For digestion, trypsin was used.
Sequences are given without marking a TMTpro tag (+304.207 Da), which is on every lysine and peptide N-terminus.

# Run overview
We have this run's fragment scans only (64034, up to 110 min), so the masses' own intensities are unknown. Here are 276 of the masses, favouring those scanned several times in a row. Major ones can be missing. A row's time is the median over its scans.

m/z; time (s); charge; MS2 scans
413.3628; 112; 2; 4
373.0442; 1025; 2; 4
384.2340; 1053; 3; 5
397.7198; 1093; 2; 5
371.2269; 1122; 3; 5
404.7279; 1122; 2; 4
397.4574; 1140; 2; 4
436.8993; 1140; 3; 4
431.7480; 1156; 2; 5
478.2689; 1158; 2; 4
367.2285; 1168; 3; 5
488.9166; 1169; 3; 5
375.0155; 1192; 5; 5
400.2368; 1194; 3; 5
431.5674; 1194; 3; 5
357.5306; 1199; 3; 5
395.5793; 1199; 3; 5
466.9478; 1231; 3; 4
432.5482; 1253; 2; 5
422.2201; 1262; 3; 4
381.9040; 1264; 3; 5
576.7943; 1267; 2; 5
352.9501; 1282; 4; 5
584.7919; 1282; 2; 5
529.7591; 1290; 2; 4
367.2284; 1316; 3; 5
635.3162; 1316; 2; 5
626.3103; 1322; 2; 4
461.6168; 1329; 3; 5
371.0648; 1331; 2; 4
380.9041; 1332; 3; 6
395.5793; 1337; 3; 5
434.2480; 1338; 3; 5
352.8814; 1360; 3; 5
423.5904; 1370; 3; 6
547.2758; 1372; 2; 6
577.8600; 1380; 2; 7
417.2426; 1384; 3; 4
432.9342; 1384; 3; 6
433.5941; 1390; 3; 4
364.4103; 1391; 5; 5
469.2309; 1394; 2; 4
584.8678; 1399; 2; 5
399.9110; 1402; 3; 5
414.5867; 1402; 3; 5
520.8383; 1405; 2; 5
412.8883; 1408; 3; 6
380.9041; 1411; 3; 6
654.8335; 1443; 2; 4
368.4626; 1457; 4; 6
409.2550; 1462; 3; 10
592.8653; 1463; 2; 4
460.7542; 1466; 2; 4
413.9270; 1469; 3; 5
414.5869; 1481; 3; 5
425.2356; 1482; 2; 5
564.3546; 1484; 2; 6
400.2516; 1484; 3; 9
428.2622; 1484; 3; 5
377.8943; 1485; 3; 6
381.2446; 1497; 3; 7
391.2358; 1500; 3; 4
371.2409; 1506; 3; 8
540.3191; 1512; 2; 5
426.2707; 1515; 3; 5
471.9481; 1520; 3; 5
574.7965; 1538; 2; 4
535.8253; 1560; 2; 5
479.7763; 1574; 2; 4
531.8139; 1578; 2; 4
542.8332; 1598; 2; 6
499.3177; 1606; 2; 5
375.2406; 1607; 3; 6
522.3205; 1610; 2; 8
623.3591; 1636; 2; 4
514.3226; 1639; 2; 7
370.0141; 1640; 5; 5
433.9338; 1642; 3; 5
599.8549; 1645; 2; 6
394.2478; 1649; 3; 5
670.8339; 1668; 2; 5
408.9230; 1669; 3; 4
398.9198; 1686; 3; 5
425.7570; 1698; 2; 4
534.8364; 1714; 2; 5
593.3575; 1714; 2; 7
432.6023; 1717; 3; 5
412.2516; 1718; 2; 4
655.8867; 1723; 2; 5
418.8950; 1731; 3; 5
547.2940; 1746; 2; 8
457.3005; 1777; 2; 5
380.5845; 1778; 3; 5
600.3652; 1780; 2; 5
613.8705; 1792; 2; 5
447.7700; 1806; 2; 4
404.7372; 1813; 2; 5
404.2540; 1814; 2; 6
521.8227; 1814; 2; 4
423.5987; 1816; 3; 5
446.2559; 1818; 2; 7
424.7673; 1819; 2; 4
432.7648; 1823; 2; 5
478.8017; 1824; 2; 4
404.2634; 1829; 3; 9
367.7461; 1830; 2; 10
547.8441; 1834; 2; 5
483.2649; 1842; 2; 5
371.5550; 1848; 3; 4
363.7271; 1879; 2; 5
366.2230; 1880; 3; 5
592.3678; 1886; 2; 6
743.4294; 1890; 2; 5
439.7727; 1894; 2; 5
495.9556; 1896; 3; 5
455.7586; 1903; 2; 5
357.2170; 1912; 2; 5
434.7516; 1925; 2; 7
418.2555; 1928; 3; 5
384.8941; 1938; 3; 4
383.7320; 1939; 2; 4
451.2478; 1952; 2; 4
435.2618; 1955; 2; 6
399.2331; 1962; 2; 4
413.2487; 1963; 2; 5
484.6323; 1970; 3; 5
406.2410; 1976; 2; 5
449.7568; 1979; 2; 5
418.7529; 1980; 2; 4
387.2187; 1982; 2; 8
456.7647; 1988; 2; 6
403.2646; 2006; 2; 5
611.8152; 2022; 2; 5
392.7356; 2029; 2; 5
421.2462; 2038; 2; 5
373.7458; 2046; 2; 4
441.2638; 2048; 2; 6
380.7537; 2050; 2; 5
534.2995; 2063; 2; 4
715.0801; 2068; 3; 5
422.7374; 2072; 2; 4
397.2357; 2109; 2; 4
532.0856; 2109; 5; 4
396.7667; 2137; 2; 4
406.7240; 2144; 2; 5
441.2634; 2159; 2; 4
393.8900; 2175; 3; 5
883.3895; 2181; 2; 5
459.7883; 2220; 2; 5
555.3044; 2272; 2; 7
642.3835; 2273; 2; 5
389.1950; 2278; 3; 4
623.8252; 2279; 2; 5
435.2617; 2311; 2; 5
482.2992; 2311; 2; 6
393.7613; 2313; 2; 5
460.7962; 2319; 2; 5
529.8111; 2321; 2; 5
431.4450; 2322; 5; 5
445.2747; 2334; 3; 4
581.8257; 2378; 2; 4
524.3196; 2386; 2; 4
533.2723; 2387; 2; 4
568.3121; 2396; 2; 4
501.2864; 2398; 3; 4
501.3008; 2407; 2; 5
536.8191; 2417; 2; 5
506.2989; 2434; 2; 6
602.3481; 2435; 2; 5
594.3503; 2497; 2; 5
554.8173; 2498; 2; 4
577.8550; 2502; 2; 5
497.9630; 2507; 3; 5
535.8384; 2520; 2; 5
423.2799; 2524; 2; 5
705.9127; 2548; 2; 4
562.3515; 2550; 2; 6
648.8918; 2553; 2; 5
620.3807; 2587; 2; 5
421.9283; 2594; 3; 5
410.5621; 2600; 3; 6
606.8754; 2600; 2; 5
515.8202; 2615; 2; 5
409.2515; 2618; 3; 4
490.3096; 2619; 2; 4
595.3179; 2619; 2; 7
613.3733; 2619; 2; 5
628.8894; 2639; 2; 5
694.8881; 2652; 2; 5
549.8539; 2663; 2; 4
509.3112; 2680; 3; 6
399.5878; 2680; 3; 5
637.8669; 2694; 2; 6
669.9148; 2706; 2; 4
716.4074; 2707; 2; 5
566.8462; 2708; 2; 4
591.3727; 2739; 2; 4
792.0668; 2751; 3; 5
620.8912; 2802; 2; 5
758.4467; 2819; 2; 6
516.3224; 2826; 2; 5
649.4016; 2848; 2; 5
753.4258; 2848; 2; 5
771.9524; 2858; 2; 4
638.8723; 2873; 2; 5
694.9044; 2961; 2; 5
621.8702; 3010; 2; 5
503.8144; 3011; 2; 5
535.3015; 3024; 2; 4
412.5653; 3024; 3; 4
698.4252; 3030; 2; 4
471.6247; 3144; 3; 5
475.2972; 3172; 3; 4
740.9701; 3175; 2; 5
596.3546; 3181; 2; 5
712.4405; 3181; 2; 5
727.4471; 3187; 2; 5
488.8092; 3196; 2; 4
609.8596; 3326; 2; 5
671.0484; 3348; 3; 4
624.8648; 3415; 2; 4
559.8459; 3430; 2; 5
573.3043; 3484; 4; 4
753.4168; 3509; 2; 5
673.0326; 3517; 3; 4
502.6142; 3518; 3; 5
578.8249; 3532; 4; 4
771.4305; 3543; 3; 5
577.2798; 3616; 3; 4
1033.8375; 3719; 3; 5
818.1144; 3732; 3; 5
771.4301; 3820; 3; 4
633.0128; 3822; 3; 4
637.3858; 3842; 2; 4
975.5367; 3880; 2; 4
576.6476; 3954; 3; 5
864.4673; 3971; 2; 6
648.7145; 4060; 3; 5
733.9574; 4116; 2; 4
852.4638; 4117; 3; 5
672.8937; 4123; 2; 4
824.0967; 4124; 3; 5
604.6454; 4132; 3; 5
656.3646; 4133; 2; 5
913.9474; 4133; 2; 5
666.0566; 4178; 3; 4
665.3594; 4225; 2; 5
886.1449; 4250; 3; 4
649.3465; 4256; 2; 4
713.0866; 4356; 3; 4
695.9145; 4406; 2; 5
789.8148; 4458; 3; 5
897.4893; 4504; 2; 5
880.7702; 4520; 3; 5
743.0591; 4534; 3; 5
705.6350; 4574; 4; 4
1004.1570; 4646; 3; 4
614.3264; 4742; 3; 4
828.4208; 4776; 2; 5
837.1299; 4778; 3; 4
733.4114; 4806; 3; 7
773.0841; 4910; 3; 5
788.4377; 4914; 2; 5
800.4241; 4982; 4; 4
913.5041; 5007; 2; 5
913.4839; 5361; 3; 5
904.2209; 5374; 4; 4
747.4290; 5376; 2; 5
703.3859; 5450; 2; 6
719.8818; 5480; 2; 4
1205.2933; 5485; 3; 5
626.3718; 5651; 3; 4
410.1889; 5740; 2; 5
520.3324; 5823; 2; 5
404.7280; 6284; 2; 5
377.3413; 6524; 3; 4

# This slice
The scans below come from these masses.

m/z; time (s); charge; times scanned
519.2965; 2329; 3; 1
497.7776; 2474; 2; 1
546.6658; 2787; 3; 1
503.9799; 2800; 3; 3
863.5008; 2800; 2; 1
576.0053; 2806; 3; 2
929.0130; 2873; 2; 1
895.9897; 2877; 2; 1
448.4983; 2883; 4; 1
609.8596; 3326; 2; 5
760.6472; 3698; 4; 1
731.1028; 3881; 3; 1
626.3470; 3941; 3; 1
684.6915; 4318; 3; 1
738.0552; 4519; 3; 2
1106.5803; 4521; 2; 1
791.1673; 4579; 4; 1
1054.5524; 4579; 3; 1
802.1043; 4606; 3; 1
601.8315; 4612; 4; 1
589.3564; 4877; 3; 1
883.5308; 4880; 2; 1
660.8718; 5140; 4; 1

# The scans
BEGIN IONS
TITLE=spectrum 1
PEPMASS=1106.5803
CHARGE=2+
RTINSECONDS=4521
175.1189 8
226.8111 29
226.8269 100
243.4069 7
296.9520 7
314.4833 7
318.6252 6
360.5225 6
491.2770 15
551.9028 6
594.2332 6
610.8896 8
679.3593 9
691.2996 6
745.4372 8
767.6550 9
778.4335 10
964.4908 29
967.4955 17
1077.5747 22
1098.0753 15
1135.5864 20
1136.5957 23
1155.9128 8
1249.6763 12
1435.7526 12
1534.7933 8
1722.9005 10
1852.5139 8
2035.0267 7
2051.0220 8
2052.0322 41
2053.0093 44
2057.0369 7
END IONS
Candidates, best first:
1. GETSVGELPAPGSLYFQR (0.90)
Fragment ions: 964.4908: b7 | 1136.5957: y10 isotope | 1077.5747: b8 | 1135.5864: y10 | 967.4955: y8 | 491.2770: b2 | 1098.0753: precursor-NH3++ | 778.4335: b5 | 679.3593: b4 | 175.1189: y1

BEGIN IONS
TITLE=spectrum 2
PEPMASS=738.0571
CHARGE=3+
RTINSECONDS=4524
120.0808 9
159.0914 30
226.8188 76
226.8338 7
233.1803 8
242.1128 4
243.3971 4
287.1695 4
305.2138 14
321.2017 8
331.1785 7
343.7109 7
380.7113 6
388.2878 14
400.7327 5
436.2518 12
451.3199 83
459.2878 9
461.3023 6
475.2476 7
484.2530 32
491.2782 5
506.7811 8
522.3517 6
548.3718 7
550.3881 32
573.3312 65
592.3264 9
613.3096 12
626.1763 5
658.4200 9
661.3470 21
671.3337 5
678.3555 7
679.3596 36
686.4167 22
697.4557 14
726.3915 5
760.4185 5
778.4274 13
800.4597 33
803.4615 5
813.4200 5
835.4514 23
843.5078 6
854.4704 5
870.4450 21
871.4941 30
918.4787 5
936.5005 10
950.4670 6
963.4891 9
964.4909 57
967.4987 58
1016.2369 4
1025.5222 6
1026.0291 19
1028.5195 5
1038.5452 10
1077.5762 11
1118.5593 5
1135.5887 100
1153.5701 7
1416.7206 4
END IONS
Same neutral mass as scan 1, at another charge and at about the same time. Shared peaks include that scan's b2, b4, b5, b7, b8, y8 and y10.
Candidates, best first:
1. GETSVGELPAPGSLYFQR (0.99)
Fragment ions: 1135.5887: y10 | 967.4987: y8 | 964.4909: b7 | 679.3596: b4 | 484.2530: y8++ | 835.4514: b6 | 661.3470: b4-H2O | 870.4450: y7 | 305.2138: whole tag | 778.4274: b5 | 613.3096: y4 | 1077.5762: b8 | 1038.5452: y9 | 936.5005: a7 | 120.0808: F immonium | 592.3264: b3 | 475.2476: y8-H2O++ | 950.4670: y8-NH3 | 726.3915: y5 | 1118.5593: y10-NH3 | 760.4185: b5-H2O | 491.2782: b2 | 813.4200: y6 | 1416.7206: y13-H2O | 242.1128: int(PGS)

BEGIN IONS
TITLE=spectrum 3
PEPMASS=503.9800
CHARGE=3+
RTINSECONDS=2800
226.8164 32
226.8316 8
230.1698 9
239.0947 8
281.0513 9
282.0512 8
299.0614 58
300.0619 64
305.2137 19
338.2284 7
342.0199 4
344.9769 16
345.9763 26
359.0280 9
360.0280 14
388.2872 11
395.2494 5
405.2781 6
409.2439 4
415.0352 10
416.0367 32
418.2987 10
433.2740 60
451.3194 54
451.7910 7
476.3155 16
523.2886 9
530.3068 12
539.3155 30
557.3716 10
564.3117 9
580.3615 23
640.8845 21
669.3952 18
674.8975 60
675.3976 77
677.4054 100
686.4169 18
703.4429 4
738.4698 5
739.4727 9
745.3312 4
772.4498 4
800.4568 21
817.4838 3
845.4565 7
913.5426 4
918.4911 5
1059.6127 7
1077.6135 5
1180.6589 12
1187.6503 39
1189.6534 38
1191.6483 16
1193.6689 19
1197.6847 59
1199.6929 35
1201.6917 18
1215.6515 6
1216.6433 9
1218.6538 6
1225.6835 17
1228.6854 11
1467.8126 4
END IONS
Candidates, best first:
1. LRENIEK (0.80)
Fragment ions: 451.3194: y1 | 580.3615: y2 | 800.4568: b4-NH3 | 305.2137: whole tag | 686.4169: b3-NH3 | 530.3068: b6++ | 557.3716: b2-NH3 | 418.2987: b1 | 1059.6127: b6 | 913.5426: b5-NH3 | 409.2439: b4++ | 703.4429: b3 | 817.4838: b4

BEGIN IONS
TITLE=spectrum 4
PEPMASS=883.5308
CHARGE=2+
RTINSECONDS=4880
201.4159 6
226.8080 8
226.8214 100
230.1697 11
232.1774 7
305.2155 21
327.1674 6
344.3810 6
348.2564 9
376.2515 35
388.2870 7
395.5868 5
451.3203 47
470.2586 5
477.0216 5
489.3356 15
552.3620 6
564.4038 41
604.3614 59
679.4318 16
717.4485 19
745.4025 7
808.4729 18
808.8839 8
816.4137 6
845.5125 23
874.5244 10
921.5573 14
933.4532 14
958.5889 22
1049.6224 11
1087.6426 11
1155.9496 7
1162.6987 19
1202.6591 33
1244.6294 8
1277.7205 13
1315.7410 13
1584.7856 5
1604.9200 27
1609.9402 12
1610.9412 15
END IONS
Candidates, best first:
1. AIDIQLEDLK (0.99)
Fragment ions: 604.3614: b3 | 451.3203: y1 | 564.4038: y2 | 376.2515: b1 | 1202.6591: b8 | 845.5125: b5 | 958.5889: b6 | 305.2155: whole tag | 717.4485: b4 | 1162.6987: y7 | 808.4729: y4 | 679.4318: y3 | 489.3356: b2 | 921.5573: y5 | 1277.7205: y8 | 1315.7410: b9 | 1049.6224: y6 | 874.5244: precursor-H2O++ | 348.2564: a1 | 470.2586: int(IDIQ)

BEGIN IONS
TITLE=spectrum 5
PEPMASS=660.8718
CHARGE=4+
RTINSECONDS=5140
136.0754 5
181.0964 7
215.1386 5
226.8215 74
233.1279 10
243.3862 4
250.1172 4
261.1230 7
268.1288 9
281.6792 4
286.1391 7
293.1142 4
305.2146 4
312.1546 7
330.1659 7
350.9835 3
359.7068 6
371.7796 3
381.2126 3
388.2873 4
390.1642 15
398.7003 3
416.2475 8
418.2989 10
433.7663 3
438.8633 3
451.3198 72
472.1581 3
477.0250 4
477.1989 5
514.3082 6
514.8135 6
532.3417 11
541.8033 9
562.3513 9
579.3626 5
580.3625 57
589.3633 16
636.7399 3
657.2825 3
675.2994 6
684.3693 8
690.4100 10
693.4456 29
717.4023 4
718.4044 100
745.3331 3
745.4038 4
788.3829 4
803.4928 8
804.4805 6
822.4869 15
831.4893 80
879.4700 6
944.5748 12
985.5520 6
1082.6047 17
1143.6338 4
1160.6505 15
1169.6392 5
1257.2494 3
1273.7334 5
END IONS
Candidates, best first:
1. LNGEIITDLPTSPYELEK (0.99)
Fragment ions: 718.4044: b4 | 831.4893: b5 | 451.3198: y1 | 580.3625: y2 | 693.4456: y3 | 1082.6047: y6 | 589.3633: b3 | 822.4869: y4 | 390.1642: int(PYE) | 1160.6505: b8 | 944.5748: b6 | 532.3417: b2 | 690.4100: a4 | 418.2989: b1 | 233.1279: int(PY-CO) | 268.1288: int(PTS-H2O) | 562.3513: y2-H2O | 541.8033: y6++ | 684.3693: y9++ | 803.4928: a5 | 330.1659: int(ITD) | 312.1546: int(ITD-H2O) | 286.1391: int(PTS) | 261.1230: int(PY) | 804.4805: y4-H2O | 985.5520: y5 | 675.2994: int(PTSPYE) | 1169.6392: y7 | 136.0754: Y immonium | 1273.7334: b9 | 215.1386: int(IT) | 477.1989: int(SPYE) | 293.1142: int(YE) | 305.2146: whole tag | 281.6792: y2-H2O++

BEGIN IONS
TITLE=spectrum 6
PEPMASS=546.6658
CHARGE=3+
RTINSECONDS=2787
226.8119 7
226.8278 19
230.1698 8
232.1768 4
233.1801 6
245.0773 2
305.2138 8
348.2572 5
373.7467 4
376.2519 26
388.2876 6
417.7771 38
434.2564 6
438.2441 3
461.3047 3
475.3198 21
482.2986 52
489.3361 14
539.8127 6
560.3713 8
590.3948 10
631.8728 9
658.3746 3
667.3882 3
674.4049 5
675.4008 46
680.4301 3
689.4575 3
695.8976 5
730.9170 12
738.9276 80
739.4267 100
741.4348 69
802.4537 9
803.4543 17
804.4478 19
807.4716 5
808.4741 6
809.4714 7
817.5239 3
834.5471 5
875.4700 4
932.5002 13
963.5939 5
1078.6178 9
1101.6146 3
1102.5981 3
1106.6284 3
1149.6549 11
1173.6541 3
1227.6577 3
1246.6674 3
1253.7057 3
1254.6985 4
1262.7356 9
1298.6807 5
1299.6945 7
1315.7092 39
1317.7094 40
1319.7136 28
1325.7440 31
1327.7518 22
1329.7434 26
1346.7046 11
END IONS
Candidates, best first:
1. ALADEAGVKR (0.99)
Fragment ions: 482.2986: y6++ | 675.4008: b4 | 417.7771: y5++ | 376.2519: b1 | 804.4478: b5 | 489.3361: b2 | 932.5002: b7 | 1149.6549: y8 | 590.3948: y2-NH3 | 631.8728: y9++ | 1078.6178: y7 | 1262.7356: y9 | 305.2138: whole tag | 560.3713: b3 | 539.8127: y7++ | 963.5939: y6 | 834.5471: y5 | 348.2572: a1 | 373.7467: y4-NH3++ | 689.4575: y3-NH3 | 817.5239: y5-NH3

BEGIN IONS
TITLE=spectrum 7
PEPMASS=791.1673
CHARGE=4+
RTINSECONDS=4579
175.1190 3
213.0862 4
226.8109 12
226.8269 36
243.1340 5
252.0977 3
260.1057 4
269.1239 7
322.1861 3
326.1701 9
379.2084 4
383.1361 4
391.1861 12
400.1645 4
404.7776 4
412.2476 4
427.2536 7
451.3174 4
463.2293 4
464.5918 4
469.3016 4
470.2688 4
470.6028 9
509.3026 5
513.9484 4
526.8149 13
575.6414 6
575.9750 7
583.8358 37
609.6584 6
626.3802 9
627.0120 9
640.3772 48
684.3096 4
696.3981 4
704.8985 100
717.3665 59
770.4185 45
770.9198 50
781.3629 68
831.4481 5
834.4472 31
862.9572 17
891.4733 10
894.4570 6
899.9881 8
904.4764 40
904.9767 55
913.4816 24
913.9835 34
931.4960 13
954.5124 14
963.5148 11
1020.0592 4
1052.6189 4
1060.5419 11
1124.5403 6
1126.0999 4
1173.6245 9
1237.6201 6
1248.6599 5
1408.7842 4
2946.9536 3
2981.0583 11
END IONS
Candidates, best first:
1. AKEDNIEMQGTVLETLPNTM(ox)FR (0.99)
Fragment ions: 704.8985: b7++ | 781.3629: y6 | 717.3665: y6-CH4SO | 904.9767: b11-NH3++ | 770.9198: b8++ isotope | 640.3772: b6++ | 770.4185: b8++ | 904.4764: b11-H2O++ | 583.8358: b5++ | 913.9835: b11++ isotope | 834.4472: b9++ | 913.4816: b11++ | 862.9572: b10++ | 526.8149: b4++ | 931.4960: y8-CH4SO | 391.1861: y6++ | 1060.5419: y9-CH4SO | 1173.6245: y10-CH4SO | 1237.6201: y10 | 1124.5403: y9 | 243.1340: int(IE) | 684.3096: y5 | 1126.0999: b15-NH3++ | 404.7776: b2++ | 260.1057: int(MQ) | 469.3016: b3++ | 1052.6189: b4 | 1408.7842: b7 | 175.1190: y1 | 322.1861: y2

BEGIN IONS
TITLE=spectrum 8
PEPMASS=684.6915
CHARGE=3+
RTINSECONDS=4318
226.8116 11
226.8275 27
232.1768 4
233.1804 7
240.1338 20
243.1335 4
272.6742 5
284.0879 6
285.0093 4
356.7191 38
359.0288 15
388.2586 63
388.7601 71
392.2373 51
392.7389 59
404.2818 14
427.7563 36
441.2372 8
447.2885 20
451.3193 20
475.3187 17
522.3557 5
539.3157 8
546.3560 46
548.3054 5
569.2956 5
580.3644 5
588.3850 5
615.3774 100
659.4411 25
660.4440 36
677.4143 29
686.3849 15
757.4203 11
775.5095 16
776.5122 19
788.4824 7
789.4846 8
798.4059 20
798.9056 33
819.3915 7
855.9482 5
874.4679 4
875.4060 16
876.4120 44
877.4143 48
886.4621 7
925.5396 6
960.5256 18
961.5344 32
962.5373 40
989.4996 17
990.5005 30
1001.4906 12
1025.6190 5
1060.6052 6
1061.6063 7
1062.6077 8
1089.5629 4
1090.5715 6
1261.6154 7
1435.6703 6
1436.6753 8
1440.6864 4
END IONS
Candidates, best first:
1. SFFAEDM(ox)NLPEK (0.90)
Fragment ions: 677.4143: y3 | 451.3193: y1 | 686.3849: b3 | 1001.4906: b6 | 757.4203: b4 | 539.3157: b2 | 886.4621: b5 | 580.3644: y2

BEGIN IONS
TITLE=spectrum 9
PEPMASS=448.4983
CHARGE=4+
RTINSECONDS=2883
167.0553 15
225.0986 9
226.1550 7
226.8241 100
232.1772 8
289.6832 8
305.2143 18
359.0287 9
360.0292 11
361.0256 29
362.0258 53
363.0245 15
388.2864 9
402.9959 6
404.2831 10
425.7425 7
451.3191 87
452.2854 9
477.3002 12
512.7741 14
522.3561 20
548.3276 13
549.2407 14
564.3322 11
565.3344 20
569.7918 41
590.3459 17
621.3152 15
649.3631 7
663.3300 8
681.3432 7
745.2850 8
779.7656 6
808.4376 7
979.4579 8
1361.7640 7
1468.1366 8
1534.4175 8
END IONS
Candidates, best first:
1. VADYRDNMAK (0.99)
Fragment ions: 451.3191: y1 | 569.7918: b7++ | 522.3561: y2 | 305.2143: whole tag | 590.3459: b3 | 512.7741: b6++ | 549.2407: int(YRDN) | 404.2831: b1

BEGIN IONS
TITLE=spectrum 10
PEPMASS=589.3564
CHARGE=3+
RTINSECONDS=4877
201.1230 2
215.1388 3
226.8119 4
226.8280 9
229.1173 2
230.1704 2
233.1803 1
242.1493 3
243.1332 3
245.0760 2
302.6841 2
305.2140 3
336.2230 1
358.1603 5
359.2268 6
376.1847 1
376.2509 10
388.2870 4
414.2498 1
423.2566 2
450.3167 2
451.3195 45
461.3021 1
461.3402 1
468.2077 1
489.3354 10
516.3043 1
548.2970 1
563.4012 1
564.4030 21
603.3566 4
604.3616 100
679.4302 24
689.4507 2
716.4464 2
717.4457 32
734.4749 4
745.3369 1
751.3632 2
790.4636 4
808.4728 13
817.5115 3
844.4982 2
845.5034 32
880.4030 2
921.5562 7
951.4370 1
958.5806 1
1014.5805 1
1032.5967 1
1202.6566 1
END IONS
The same neutral mass as scan 4, in a different charge state and at about the same time. Shared peaks include that scan's b5, b6, b8, y1, y2, y3, y4 and y5.
Candidates, best first:
1. AIDIQLEDLK (0.99)
Fragment ions: 604.3616: b3 | 451.3195: y1 | 845.5034: b5 | 717.4457: b4 | 679.4302: y3 | 564.4030: y2 | 808.4728: y4 | 376.2509: b1 | 489.3354: b2 | 921.5562: y5 | 358.1603: int(LED) | 790.4636: y4-H2O | 242.1493: int(IQ) | 305.2140: whole tag | 243.1332: int(LE) | 817.5115: a5 | 215.1388: int(LE-CO) | 689.4507: a4 | 229.1173: int(ID) | 245.0760: int(ED) | 201.1230: int(ID-CO) | 1202.6566: b8 | 958.5806: b6 | 516.3043: y6-H2O++ | 1032.5967: y6-NH3 | 461.3402: a2

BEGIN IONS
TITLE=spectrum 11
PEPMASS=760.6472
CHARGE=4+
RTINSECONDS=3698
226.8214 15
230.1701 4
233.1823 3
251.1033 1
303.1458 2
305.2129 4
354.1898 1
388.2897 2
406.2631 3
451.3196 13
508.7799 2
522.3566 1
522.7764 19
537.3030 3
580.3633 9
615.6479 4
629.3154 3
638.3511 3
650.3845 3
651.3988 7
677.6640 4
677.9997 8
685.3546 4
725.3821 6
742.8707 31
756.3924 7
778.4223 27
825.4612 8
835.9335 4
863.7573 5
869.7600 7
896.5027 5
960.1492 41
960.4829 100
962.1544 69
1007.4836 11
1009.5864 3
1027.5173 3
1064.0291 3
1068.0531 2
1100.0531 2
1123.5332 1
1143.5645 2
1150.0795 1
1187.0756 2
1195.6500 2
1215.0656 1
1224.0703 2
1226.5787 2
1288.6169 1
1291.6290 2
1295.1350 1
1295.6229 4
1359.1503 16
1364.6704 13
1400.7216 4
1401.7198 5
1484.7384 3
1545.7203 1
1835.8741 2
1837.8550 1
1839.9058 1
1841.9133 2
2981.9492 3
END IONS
Candidates, best first:
1. TMTSYRPVEDGFRGELASSAEK (0.99)
Fragment ions: 742.8707: b10++ | 778.4223: y12++ | 522.7764: b6++ | 451.3196: y1 | 1007.4836: b15-NH3++ | 580.3633: y2 | 825.4612: y5 | 677.9997: b15+++ isotope | 651.3988: y3 | 756.3924: precursor-NH3++++ | 725.3821: b4 | 896.5027: y6 | 863.7573: b21+++ | 677.6640: b15+++ | 835.9335: y13++ | 305.2129: whole tag | 685.3546: b9++ | 615.6479: b13+++ | 1027.5173: b6-NH3 | 638.3511: b3 | 1009.5864: y7 | 1064.0291: b16-NH3++ | 537.3030: b2 | 1484.7384: b10 | 406.2631: b1 | 1068.0531: y17-NH3++ | 1195.6500: y9 | 1295.1350: b21++

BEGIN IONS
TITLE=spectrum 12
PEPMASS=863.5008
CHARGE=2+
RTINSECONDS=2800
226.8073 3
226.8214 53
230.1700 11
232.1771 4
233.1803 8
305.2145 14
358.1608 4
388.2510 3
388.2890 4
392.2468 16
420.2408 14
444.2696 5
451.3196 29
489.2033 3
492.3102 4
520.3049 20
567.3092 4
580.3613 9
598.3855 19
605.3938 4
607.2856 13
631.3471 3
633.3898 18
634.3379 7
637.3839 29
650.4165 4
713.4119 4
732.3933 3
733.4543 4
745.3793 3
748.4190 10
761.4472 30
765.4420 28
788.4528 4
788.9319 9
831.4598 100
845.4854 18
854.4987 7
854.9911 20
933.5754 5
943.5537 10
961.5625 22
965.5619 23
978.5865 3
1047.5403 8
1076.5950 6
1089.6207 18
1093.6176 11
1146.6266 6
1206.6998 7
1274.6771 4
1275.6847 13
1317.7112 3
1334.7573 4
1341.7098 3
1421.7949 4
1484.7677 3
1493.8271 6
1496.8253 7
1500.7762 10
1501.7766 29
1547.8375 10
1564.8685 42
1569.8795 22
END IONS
Candidates, best first:
1. SQLQTVQGEK (0.99)
Fragment ions: 761.4472: b4 | 637.3839: y3 | 451.3196: y1 | 765.4420: y4 | 965.5619: y6 | 961.5625: b6 | 520.3049: b2 | 854.9911: precursor-NH3++ | 633.3898: b3 | 1089.6207: b7 | 392.2468: b1 | 305.2145: whole tag | 1275.6847: b9 | 1093.6176: y7 | 943.5537: b6-H2O | 748.4190: y4-NH3 | 580.3613: y2 | 854.4987: precursor-H2O++ | 1206.6998: y8 | 1076.5950: y7-NH3 | 1334.7573: y9 | 605.3938: a3 | 492.3102: a2 | 733.4543: a4

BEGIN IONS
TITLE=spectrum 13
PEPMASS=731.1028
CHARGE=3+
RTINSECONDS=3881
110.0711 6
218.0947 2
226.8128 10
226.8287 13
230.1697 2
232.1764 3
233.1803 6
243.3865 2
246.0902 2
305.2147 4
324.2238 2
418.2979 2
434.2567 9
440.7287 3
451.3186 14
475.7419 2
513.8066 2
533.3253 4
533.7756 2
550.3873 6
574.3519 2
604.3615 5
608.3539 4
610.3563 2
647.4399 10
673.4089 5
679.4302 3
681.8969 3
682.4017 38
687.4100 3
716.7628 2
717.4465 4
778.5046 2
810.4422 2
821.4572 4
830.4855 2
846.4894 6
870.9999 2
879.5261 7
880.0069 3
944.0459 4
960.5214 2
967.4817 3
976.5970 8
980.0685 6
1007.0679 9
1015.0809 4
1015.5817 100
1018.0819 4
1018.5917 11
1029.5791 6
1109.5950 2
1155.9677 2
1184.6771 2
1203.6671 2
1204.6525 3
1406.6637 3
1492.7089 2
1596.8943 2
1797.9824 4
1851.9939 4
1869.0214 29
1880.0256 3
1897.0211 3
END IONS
Candidates, best first:
1. EVALENVRPTVEVK (0.99)
Fragment ions: 451.3186: y1 | 434.2567: b1 | 976.5970: y6 | 879.5261: y13++ | 550.3873: y2 | 846.4894: b5 | 673.4089: y9++ | 604.3615: b3 | 533.3253: b2 | 608.3539: b8++ | 717.4465: b4 | 821.4572: b12++ | 305.2147: whole tag | 679.4302: y3 | 778.5046: y4 | 870.9999: b13++

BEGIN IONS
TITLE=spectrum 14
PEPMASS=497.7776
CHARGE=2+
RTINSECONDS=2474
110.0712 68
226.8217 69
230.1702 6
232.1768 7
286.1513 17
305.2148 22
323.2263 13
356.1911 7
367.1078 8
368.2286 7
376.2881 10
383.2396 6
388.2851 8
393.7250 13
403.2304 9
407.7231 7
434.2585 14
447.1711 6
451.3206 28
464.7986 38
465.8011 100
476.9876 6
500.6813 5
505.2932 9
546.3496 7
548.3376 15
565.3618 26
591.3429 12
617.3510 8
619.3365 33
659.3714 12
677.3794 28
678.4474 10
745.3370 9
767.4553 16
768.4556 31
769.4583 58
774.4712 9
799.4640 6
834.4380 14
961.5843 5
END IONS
Candidates, best first: unassigned

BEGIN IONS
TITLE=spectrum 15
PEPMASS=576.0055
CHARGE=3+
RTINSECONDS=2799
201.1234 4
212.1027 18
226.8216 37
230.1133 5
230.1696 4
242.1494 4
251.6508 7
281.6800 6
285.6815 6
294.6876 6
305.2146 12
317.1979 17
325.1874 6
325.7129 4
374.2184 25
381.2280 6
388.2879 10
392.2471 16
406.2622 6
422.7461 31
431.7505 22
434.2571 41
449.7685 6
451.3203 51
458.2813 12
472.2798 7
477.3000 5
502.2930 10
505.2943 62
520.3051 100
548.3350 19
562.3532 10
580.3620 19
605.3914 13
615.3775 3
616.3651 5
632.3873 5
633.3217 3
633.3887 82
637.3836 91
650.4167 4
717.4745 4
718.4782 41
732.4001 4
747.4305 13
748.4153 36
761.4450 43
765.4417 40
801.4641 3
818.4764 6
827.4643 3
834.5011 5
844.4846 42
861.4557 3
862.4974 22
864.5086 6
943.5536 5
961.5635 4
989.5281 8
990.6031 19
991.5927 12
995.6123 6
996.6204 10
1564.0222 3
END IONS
The same neutral mass as scan 12, in a different charge state and at about the same time. Shared peaks include scan 12's b2, b3, b4, b6, y1, y2, y3 and y4.
Candidates, best first:
1. SQLQTVQGEK (0.99)
Fragment ions: 520.3051: b2 | 637.3836: y3 | 633.3887: b3 | 451.3203: y1 | 761.4450: b4 | 844.4846: b5-H2O | 765.4417: y4 | 748.4153: y4-NH3 | 374.2184: y4-H2O++ | 862.4974: b5 | 580.3620: y2 | 212.1027: int(QT-H2O) | 392.2471: b1 | 605.3914: a3 | 747.4305: y4-H2O | 305.2146: whole tag | 562.3532: y2-H2O | 502.2930: b2-H2O | 864.5086: y5 | 281.6800: y2-H2O++ | 943.5536: b6-H2O | 616.3651: b3-NH3 | 834.5011: a5 | 230.1133: int(QT) | 961.5635: b6 | 201.1234: int(TV) | 242.1494: int(QL) | 615.3775: b3-H2O

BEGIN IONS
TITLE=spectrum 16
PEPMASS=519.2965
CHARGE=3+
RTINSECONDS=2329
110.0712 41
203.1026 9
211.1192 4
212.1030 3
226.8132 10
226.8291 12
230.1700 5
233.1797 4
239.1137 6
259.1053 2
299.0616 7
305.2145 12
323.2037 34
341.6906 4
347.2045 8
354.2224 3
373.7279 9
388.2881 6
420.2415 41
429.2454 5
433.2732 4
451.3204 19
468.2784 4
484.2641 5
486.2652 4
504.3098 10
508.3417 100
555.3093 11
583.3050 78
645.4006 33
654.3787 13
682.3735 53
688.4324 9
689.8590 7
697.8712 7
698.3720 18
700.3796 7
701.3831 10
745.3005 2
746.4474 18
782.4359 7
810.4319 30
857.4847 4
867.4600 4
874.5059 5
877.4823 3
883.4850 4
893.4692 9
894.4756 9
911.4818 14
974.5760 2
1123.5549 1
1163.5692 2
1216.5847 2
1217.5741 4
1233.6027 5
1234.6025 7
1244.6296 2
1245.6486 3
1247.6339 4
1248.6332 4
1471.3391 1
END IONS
Candidates, best first:
1. DYVQTHGK (0.99)
Fragment ions: 508.3417: y2 | 583.3050: b2 | 682.3735: b3 | 110.0712: H immonium | 420.2415: b1 | 323.2037: y3++ | 645.4006: y3 | 810.4319: b4 | 451.3204: y1 | 746.4474: y4 | 911.4818: b5 | 654.3787: a3 | 305.2145: whole tag | 555.3093: a2 | 894.4756: b5-H2O isotope | 893.4692: b5-H2O | 373.7279: y4++ | 782.4359: a4 | 239.1137: int(TH) | 429.2454: y5-NH3++ | 874.5059: y5 | 857.4847: y5-NH3 | 211.1192: int(TH-CO) | 883.4850: a5

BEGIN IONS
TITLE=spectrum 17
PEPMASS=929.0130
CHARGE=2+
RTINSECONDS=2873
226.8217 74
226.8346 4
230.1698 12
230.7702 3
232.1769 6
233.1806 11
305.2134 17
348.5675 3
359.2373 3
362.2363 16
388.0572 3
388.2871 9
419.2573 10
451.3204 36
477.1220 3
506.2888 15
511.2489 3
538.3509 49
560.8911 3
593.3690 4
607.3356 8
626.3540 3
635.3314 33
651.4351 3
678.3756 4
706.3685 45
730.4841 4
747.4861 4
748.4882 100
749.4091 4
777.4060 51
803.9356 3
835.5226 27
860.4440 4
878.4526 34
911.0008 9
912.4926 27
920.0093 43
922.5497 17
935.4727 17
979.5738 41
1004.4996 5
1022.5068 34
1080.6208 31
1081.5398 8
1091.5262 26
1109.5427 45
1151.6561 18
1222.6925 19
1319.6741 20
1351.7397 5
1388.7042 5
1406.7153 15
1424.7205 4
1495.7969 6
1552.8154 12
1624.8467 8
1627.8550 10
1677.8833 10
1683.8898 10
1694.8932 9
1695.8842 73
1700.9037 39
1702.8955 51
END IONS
Candidates, best first:
1. GGSEAATGSSPLSK (0.99)
Fragment ions: 748.4882: y4 | 777.4060: b6 | 538.3509: y2 | 706.3685: b5 | 1109.5427: b10 | 920.0093: precursor-H2O++ | 979.5738: y7 | 451.3204: y1 | 1022.5068: b9 | 878.4526: b7 | 635.3314: b4 | 1080.6208: y8 | 835.5226: y5 | 1091.5262: b10-H2O | 1319.6741: b12 | 1222.6925: y10 | 1151.6561: y9 | 305.2134: whole tag | 922.5497: y6 | 935.4727: b8 | 362.2363: b1 | 506.2888: b3 | 1406.7153: b13 | 419.2573: b2 | 607.3356: a4 | 1081.5398: a10 | 1495.7969: y13 | 1351.7397: y11 | 1388.7042: b13-H2O | 1004.4996: b9-H2O | 860.4440: b7-H2O | 730.4841: y4-H2O | 678.3756: a5 | 749.4091: a6 | 651.4351: y3

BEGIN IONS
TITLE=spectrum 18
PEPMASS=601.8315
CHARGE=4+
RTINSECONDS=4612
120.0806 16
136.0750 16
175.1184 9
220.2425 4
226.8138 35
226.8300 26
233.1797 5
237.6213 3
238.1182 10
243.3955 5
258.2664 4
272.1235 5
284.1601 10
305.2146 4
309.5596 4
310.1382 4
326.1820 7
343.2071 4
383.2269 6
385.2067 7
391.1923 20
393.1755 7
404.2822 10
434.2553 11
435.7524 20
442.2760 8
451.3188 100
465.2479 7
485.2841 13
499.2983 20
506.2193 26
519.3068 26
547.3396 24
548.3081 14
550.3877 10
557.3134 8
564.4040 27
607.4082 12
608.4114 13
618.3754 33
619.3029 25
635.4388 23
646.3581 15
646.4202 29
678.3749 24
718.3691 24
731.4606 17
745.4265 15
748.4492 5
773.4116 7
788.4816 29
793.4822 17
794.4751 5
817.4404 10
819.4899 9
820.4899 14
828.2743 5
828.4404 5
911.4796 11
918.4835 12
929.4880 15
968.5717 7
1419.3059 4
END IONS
Candidates, best first:
1. TVVHEVSGLELYTETGLPR (0.90)
Fragment ions: 678.3749: b10++ | 718.3691: y13++ | 435.7524: b5++ | 136.0750: Y immonium | 548.3081: b8-H2O++ | 485.2841: b6++ | 175.1184: y1 | 557.3134: b8++ | 442.2760: y4 | 773.4116: y7 | 305.2146: whole tag

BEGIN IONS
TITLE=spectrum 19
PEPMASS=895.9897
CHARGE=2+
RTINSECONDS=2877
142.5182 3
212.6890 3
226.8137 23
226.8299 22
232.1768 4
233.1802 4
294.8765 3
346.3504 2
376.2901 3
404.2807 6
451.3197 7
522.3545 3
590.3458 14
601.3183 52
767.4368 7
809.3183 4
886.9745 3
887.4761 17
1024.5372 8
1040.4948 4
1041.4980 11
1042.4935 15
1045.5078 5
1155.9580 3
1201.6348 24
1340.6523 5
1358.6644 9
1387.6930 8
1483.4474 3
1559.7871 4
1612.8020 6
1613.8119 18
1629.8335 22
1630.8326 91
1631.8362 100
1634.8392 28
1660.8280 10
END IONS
The same neutral mass as scan 9, at another charge and at about the same time. Recurring here: that scan's b1, b3, y1 and y2.
Candidates, best first:
1. VADYRDNMAK (0.99)
Fragment ions: 601.3183: y7++ | 1201.6348: y7 | 887.4761: precursor-NH3++ | 590.3458: b3 | 1024.5372: b6 | 1387.6930: y9 | 451.3197: y1 | 767.4368: y4 | 404.2807: b1 | 1340.6523: b9 | 522.3545: y2 | 376.2901: a1 | 886.9745: precursor-H2O++

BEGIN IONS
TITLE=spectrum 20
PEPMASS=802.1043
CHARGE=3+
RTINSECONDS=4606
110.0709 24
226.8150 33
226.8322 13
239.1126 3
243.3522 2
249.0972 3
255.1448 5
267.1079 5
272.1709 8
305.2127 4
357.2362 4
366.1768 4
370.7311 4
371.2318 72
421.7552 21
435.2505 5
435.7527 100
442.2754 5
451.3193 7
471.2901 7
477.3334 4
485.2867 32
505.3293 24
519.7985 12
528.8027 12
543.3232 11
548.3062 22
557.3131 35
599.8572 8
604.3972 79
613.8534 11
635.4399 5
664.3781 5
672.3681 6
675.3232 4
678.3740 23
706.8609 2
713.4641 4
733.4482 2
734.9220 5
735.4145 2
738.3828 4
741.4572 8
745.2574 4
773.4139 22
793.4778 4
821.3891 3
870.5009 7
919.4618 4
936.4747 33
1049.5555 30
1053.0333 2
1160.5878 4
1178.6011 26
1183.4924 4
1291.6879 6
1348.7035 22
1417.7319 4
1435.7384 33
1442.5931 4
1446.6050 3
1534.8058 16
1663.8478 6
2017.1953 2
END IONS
The same neutral mass as scan 18, at another charge and at about the same time. Shared peaks include scan 18's b5++, b6++, b8++, b10++, y4 and y7.
Candidates, best first:
1. TVVHEVSGLELYTETGLPR (0.99)
Fragment ions: 435.7527: b5++ | 604.3972: b3 | 371.2318: b4++ | 557.3131: b8++ | 1435.7384: y13 | 936.4747: y8 | 485.2867: b6++ | 1049.5555: y9 | 1178.6011: y10 | 505.3293: b2 | 110.0709: H immonium | 678.3740: b10++ | 773.4139: y7 | 1348.7035: y12 | 548.3062: b8-H2O++ | 1534.8058: y14 | 528.8027: b7++ | 519.7985: b7-H2O++ | 543.3232: y5 | 613.8534: b9++ | 272.1709: y2 | 741.4572: b4 | 870.5009: b5 | 1663.8478: y15 | 1291.6879: y11 | 672.3681: y6 | 734.9220: b11++ | 442.2754: y4 | 255.1448: y2-NH3 | 267.1079: int(HE) | 366.1768: int(VHE) | 477.3334: a2 | 305.2127: whole tag | 1160.5878: y10-H2O | 713.4641: a4 | 1417.7319: y13-H2O | 249.0972: int(HE-H2O) | 239.1126: int(HE-CO)

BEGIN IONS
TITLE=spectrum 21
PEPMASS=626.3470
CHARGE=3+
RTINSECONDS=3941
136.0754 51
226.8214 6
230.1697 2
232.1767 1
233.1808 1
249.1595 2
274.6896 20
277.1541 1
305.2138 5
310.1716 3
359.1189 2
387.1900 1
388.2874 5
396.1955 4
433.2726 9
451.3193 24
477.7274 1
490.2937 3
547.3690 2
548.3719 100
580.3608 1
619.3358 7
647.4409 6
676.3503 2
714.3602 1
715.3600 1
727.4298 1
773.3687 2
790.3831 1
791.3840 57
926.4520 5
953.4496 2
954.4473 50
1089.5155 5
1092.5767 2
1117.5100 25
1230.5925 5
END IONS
Candidates, best first:
1. QGEGDYYLVPK (0.99)
Fragment ions: 548.3719: y2 | 791.3840: b5 | 136.0754: Y immonium | 954.4473: b6 | 1117.5100: b7 | 451.3193: y1 | 274.6896: y2++ | 433.2726: b1 | 619.3358: b3 | 647.4409: y3 | 1230.5925: b8 | 305.2138: whole tag | 926.4520: a6 | 1089.5155: a7 | 490.2937: b2 | 773.3687: b5-H2O | 359.1189: int(GEGD) | 249.1595: int(YL-CO) | 277.1541: int(YL)

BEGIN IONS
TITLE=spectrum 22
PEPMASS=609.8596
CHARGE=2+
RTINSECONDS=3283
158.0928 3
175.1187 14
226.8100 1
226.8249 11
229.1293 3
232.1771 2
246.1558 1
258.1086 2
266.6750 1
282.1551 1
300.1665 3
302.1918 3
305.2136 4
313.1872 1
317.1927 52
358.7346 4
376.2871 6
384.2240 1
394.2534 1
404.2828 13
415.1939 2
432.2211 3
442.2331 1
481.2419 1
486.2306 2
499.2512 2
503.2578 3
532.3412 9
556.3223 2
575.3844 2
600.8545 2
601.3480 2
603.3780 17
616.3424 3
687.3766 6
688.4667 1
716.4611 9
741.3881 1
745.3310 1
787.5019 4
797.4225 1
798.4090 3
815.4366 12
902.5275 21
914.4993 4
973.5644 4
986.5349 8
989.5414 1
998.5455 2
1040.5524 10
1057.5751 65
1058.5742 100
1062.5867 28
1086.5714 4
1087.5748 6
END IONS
Candidates, best first:
1. VQALADAAR (0.99)
Fragment ions: 317.1927: y3 | 902.5275: b6 | 603.3780: b3 | 175.1187: y1 | 404.2828: b1 | 815.4366: y8 | 716.4611: b4 | 532.3412: b2 | 687.3766: y7 | 376.2871: a1 | 787.5019: b5 | 973.5644: b7 | 305.2136: whole tag | 616.3424: y6 | 798.4090: y8-NH3 | 229.1293: y2-NH3 | 432.2211: y4 | 158.0928: y1-NH3 | 503.2578: y5 | 300.1665: y3-NH3 | 600.8545: precursor-H2O++ | 415.1939: y4-NH3 | 258.1086: int(ADA) | 486.2306: y5-NH3 | 601.3480: precursor-NH3++ | 575.3844: a3 | 313.1872: int(QAL) | 797.4225: y8-H2O | 688.4667: a4 | 384.2240: int(QALA) | 246.1558: y2

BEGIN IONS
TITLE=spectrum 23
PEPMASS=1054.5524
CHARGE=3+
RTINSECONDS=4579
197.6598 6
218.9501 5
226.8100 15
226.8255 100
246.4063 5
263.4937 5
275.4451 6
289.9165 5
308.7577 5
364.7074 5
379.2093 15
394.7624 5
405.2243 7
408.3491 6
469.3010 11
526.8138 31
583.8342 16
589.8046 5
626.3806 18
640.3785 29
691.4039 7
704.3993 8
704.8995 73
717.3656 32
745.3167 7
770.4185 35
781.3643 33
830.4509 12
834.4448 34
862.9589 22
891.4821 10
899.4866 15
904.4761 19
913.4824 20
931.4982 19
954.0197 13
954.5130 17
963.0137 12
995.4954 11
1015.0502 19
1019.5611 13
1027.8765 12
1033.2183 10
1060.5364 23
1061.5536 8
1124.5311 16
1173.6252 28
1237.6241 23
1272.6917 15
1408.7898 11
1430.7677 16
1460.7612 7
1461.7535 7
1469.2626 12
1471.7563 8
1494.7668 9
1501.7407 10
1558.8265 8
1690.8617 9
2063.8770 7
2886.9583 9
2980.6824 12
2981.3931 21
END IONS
The same neutral mass as scan 7, in a different charge state and at about the same time. Recurring here: scan 7's b7++, b8++, b9++, b10++, b11++, y6, y9 and y10.
Candidates, best first:
1. AKEDNIEMQGTVLETLPNTM(ox)FR (0.99)
Fragment ions: 704.8995: b7++ | 770.4185: b8++ | 834.4448: b9++ | 781.3643: y6 | 717.3656: y6-CH4SO | 526.8138: b4++ | 640.3785: b6++ | 1173.6252: y10-CH4SO | 1060.5364: y9-CH4SO | 1237.6241: y10 | 862.9589: b10++ | 913.4824: b11++ | 931.4982: y8-CH4SO | 904.4761: b11-H2O++ | 954.5130: b12-H2O++ isotope | 1124.5311: y9 | 583.8342: b5++ | 1430.7677: y13-CH4SO | 1272.6917: y11-CH4SO | 954.0197: b12-H2O++ | 1019.5611: b13++ | 830.4509: y7-CH4SO | 963.0137: b12++ | 995.4954: y8 | 469.3010: b3++ | 1408.7898: b7 | 1033.2183: precursor-CH4SO+++ | 1494.7668: y13 | 1558.8265: y14-CH4SO | 405.2243: y3-CH4SO

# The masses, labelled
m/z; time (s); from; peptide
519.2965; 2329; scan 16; DYVQTHGK
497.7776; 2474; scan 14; unlabelled
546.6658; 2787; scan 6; ALADEAGVKR
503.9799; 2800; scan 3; LRENIEK (uncertain)
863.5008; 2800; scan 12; SQLQTVQGEK
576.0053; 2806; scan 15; SQLQTVQGEK
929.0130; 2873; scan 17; GGSEAATGSSPLSK
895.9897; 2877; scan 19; VADYRDNMAK
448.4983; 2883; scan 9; VADYRDNMAK
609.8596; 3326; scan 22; VQALADAAR
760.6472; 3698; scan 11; TMTSYRPVEDGFRGELASSAEK
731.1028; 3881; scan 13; EVALENVRPTVEVK
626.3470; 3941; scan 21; QGEGDYYLVPK
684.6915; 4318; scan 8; SFFAEDM(ox)NLPEK
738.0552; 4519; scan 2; GETSVGELPAPGSLYFQR
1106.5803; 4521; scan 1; GETSVGELPAPGSLYFQR
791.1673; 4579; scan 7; AKEDNIEMQGTVLETLPNTM(ox)FR
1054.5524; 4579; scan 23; AKEDNIEMQGTVLETLPNTM(ox)FR
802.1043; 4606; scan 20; TVVHEVSGLELYTETGLPR
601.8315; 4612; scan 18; TVVHEVSGLELYTETGLPR
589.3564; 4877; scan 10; AIDIQLEDLK
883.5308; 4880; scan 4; AIDIQLEDLK
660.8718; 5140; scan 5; LNGEIITDLPTSPYELEK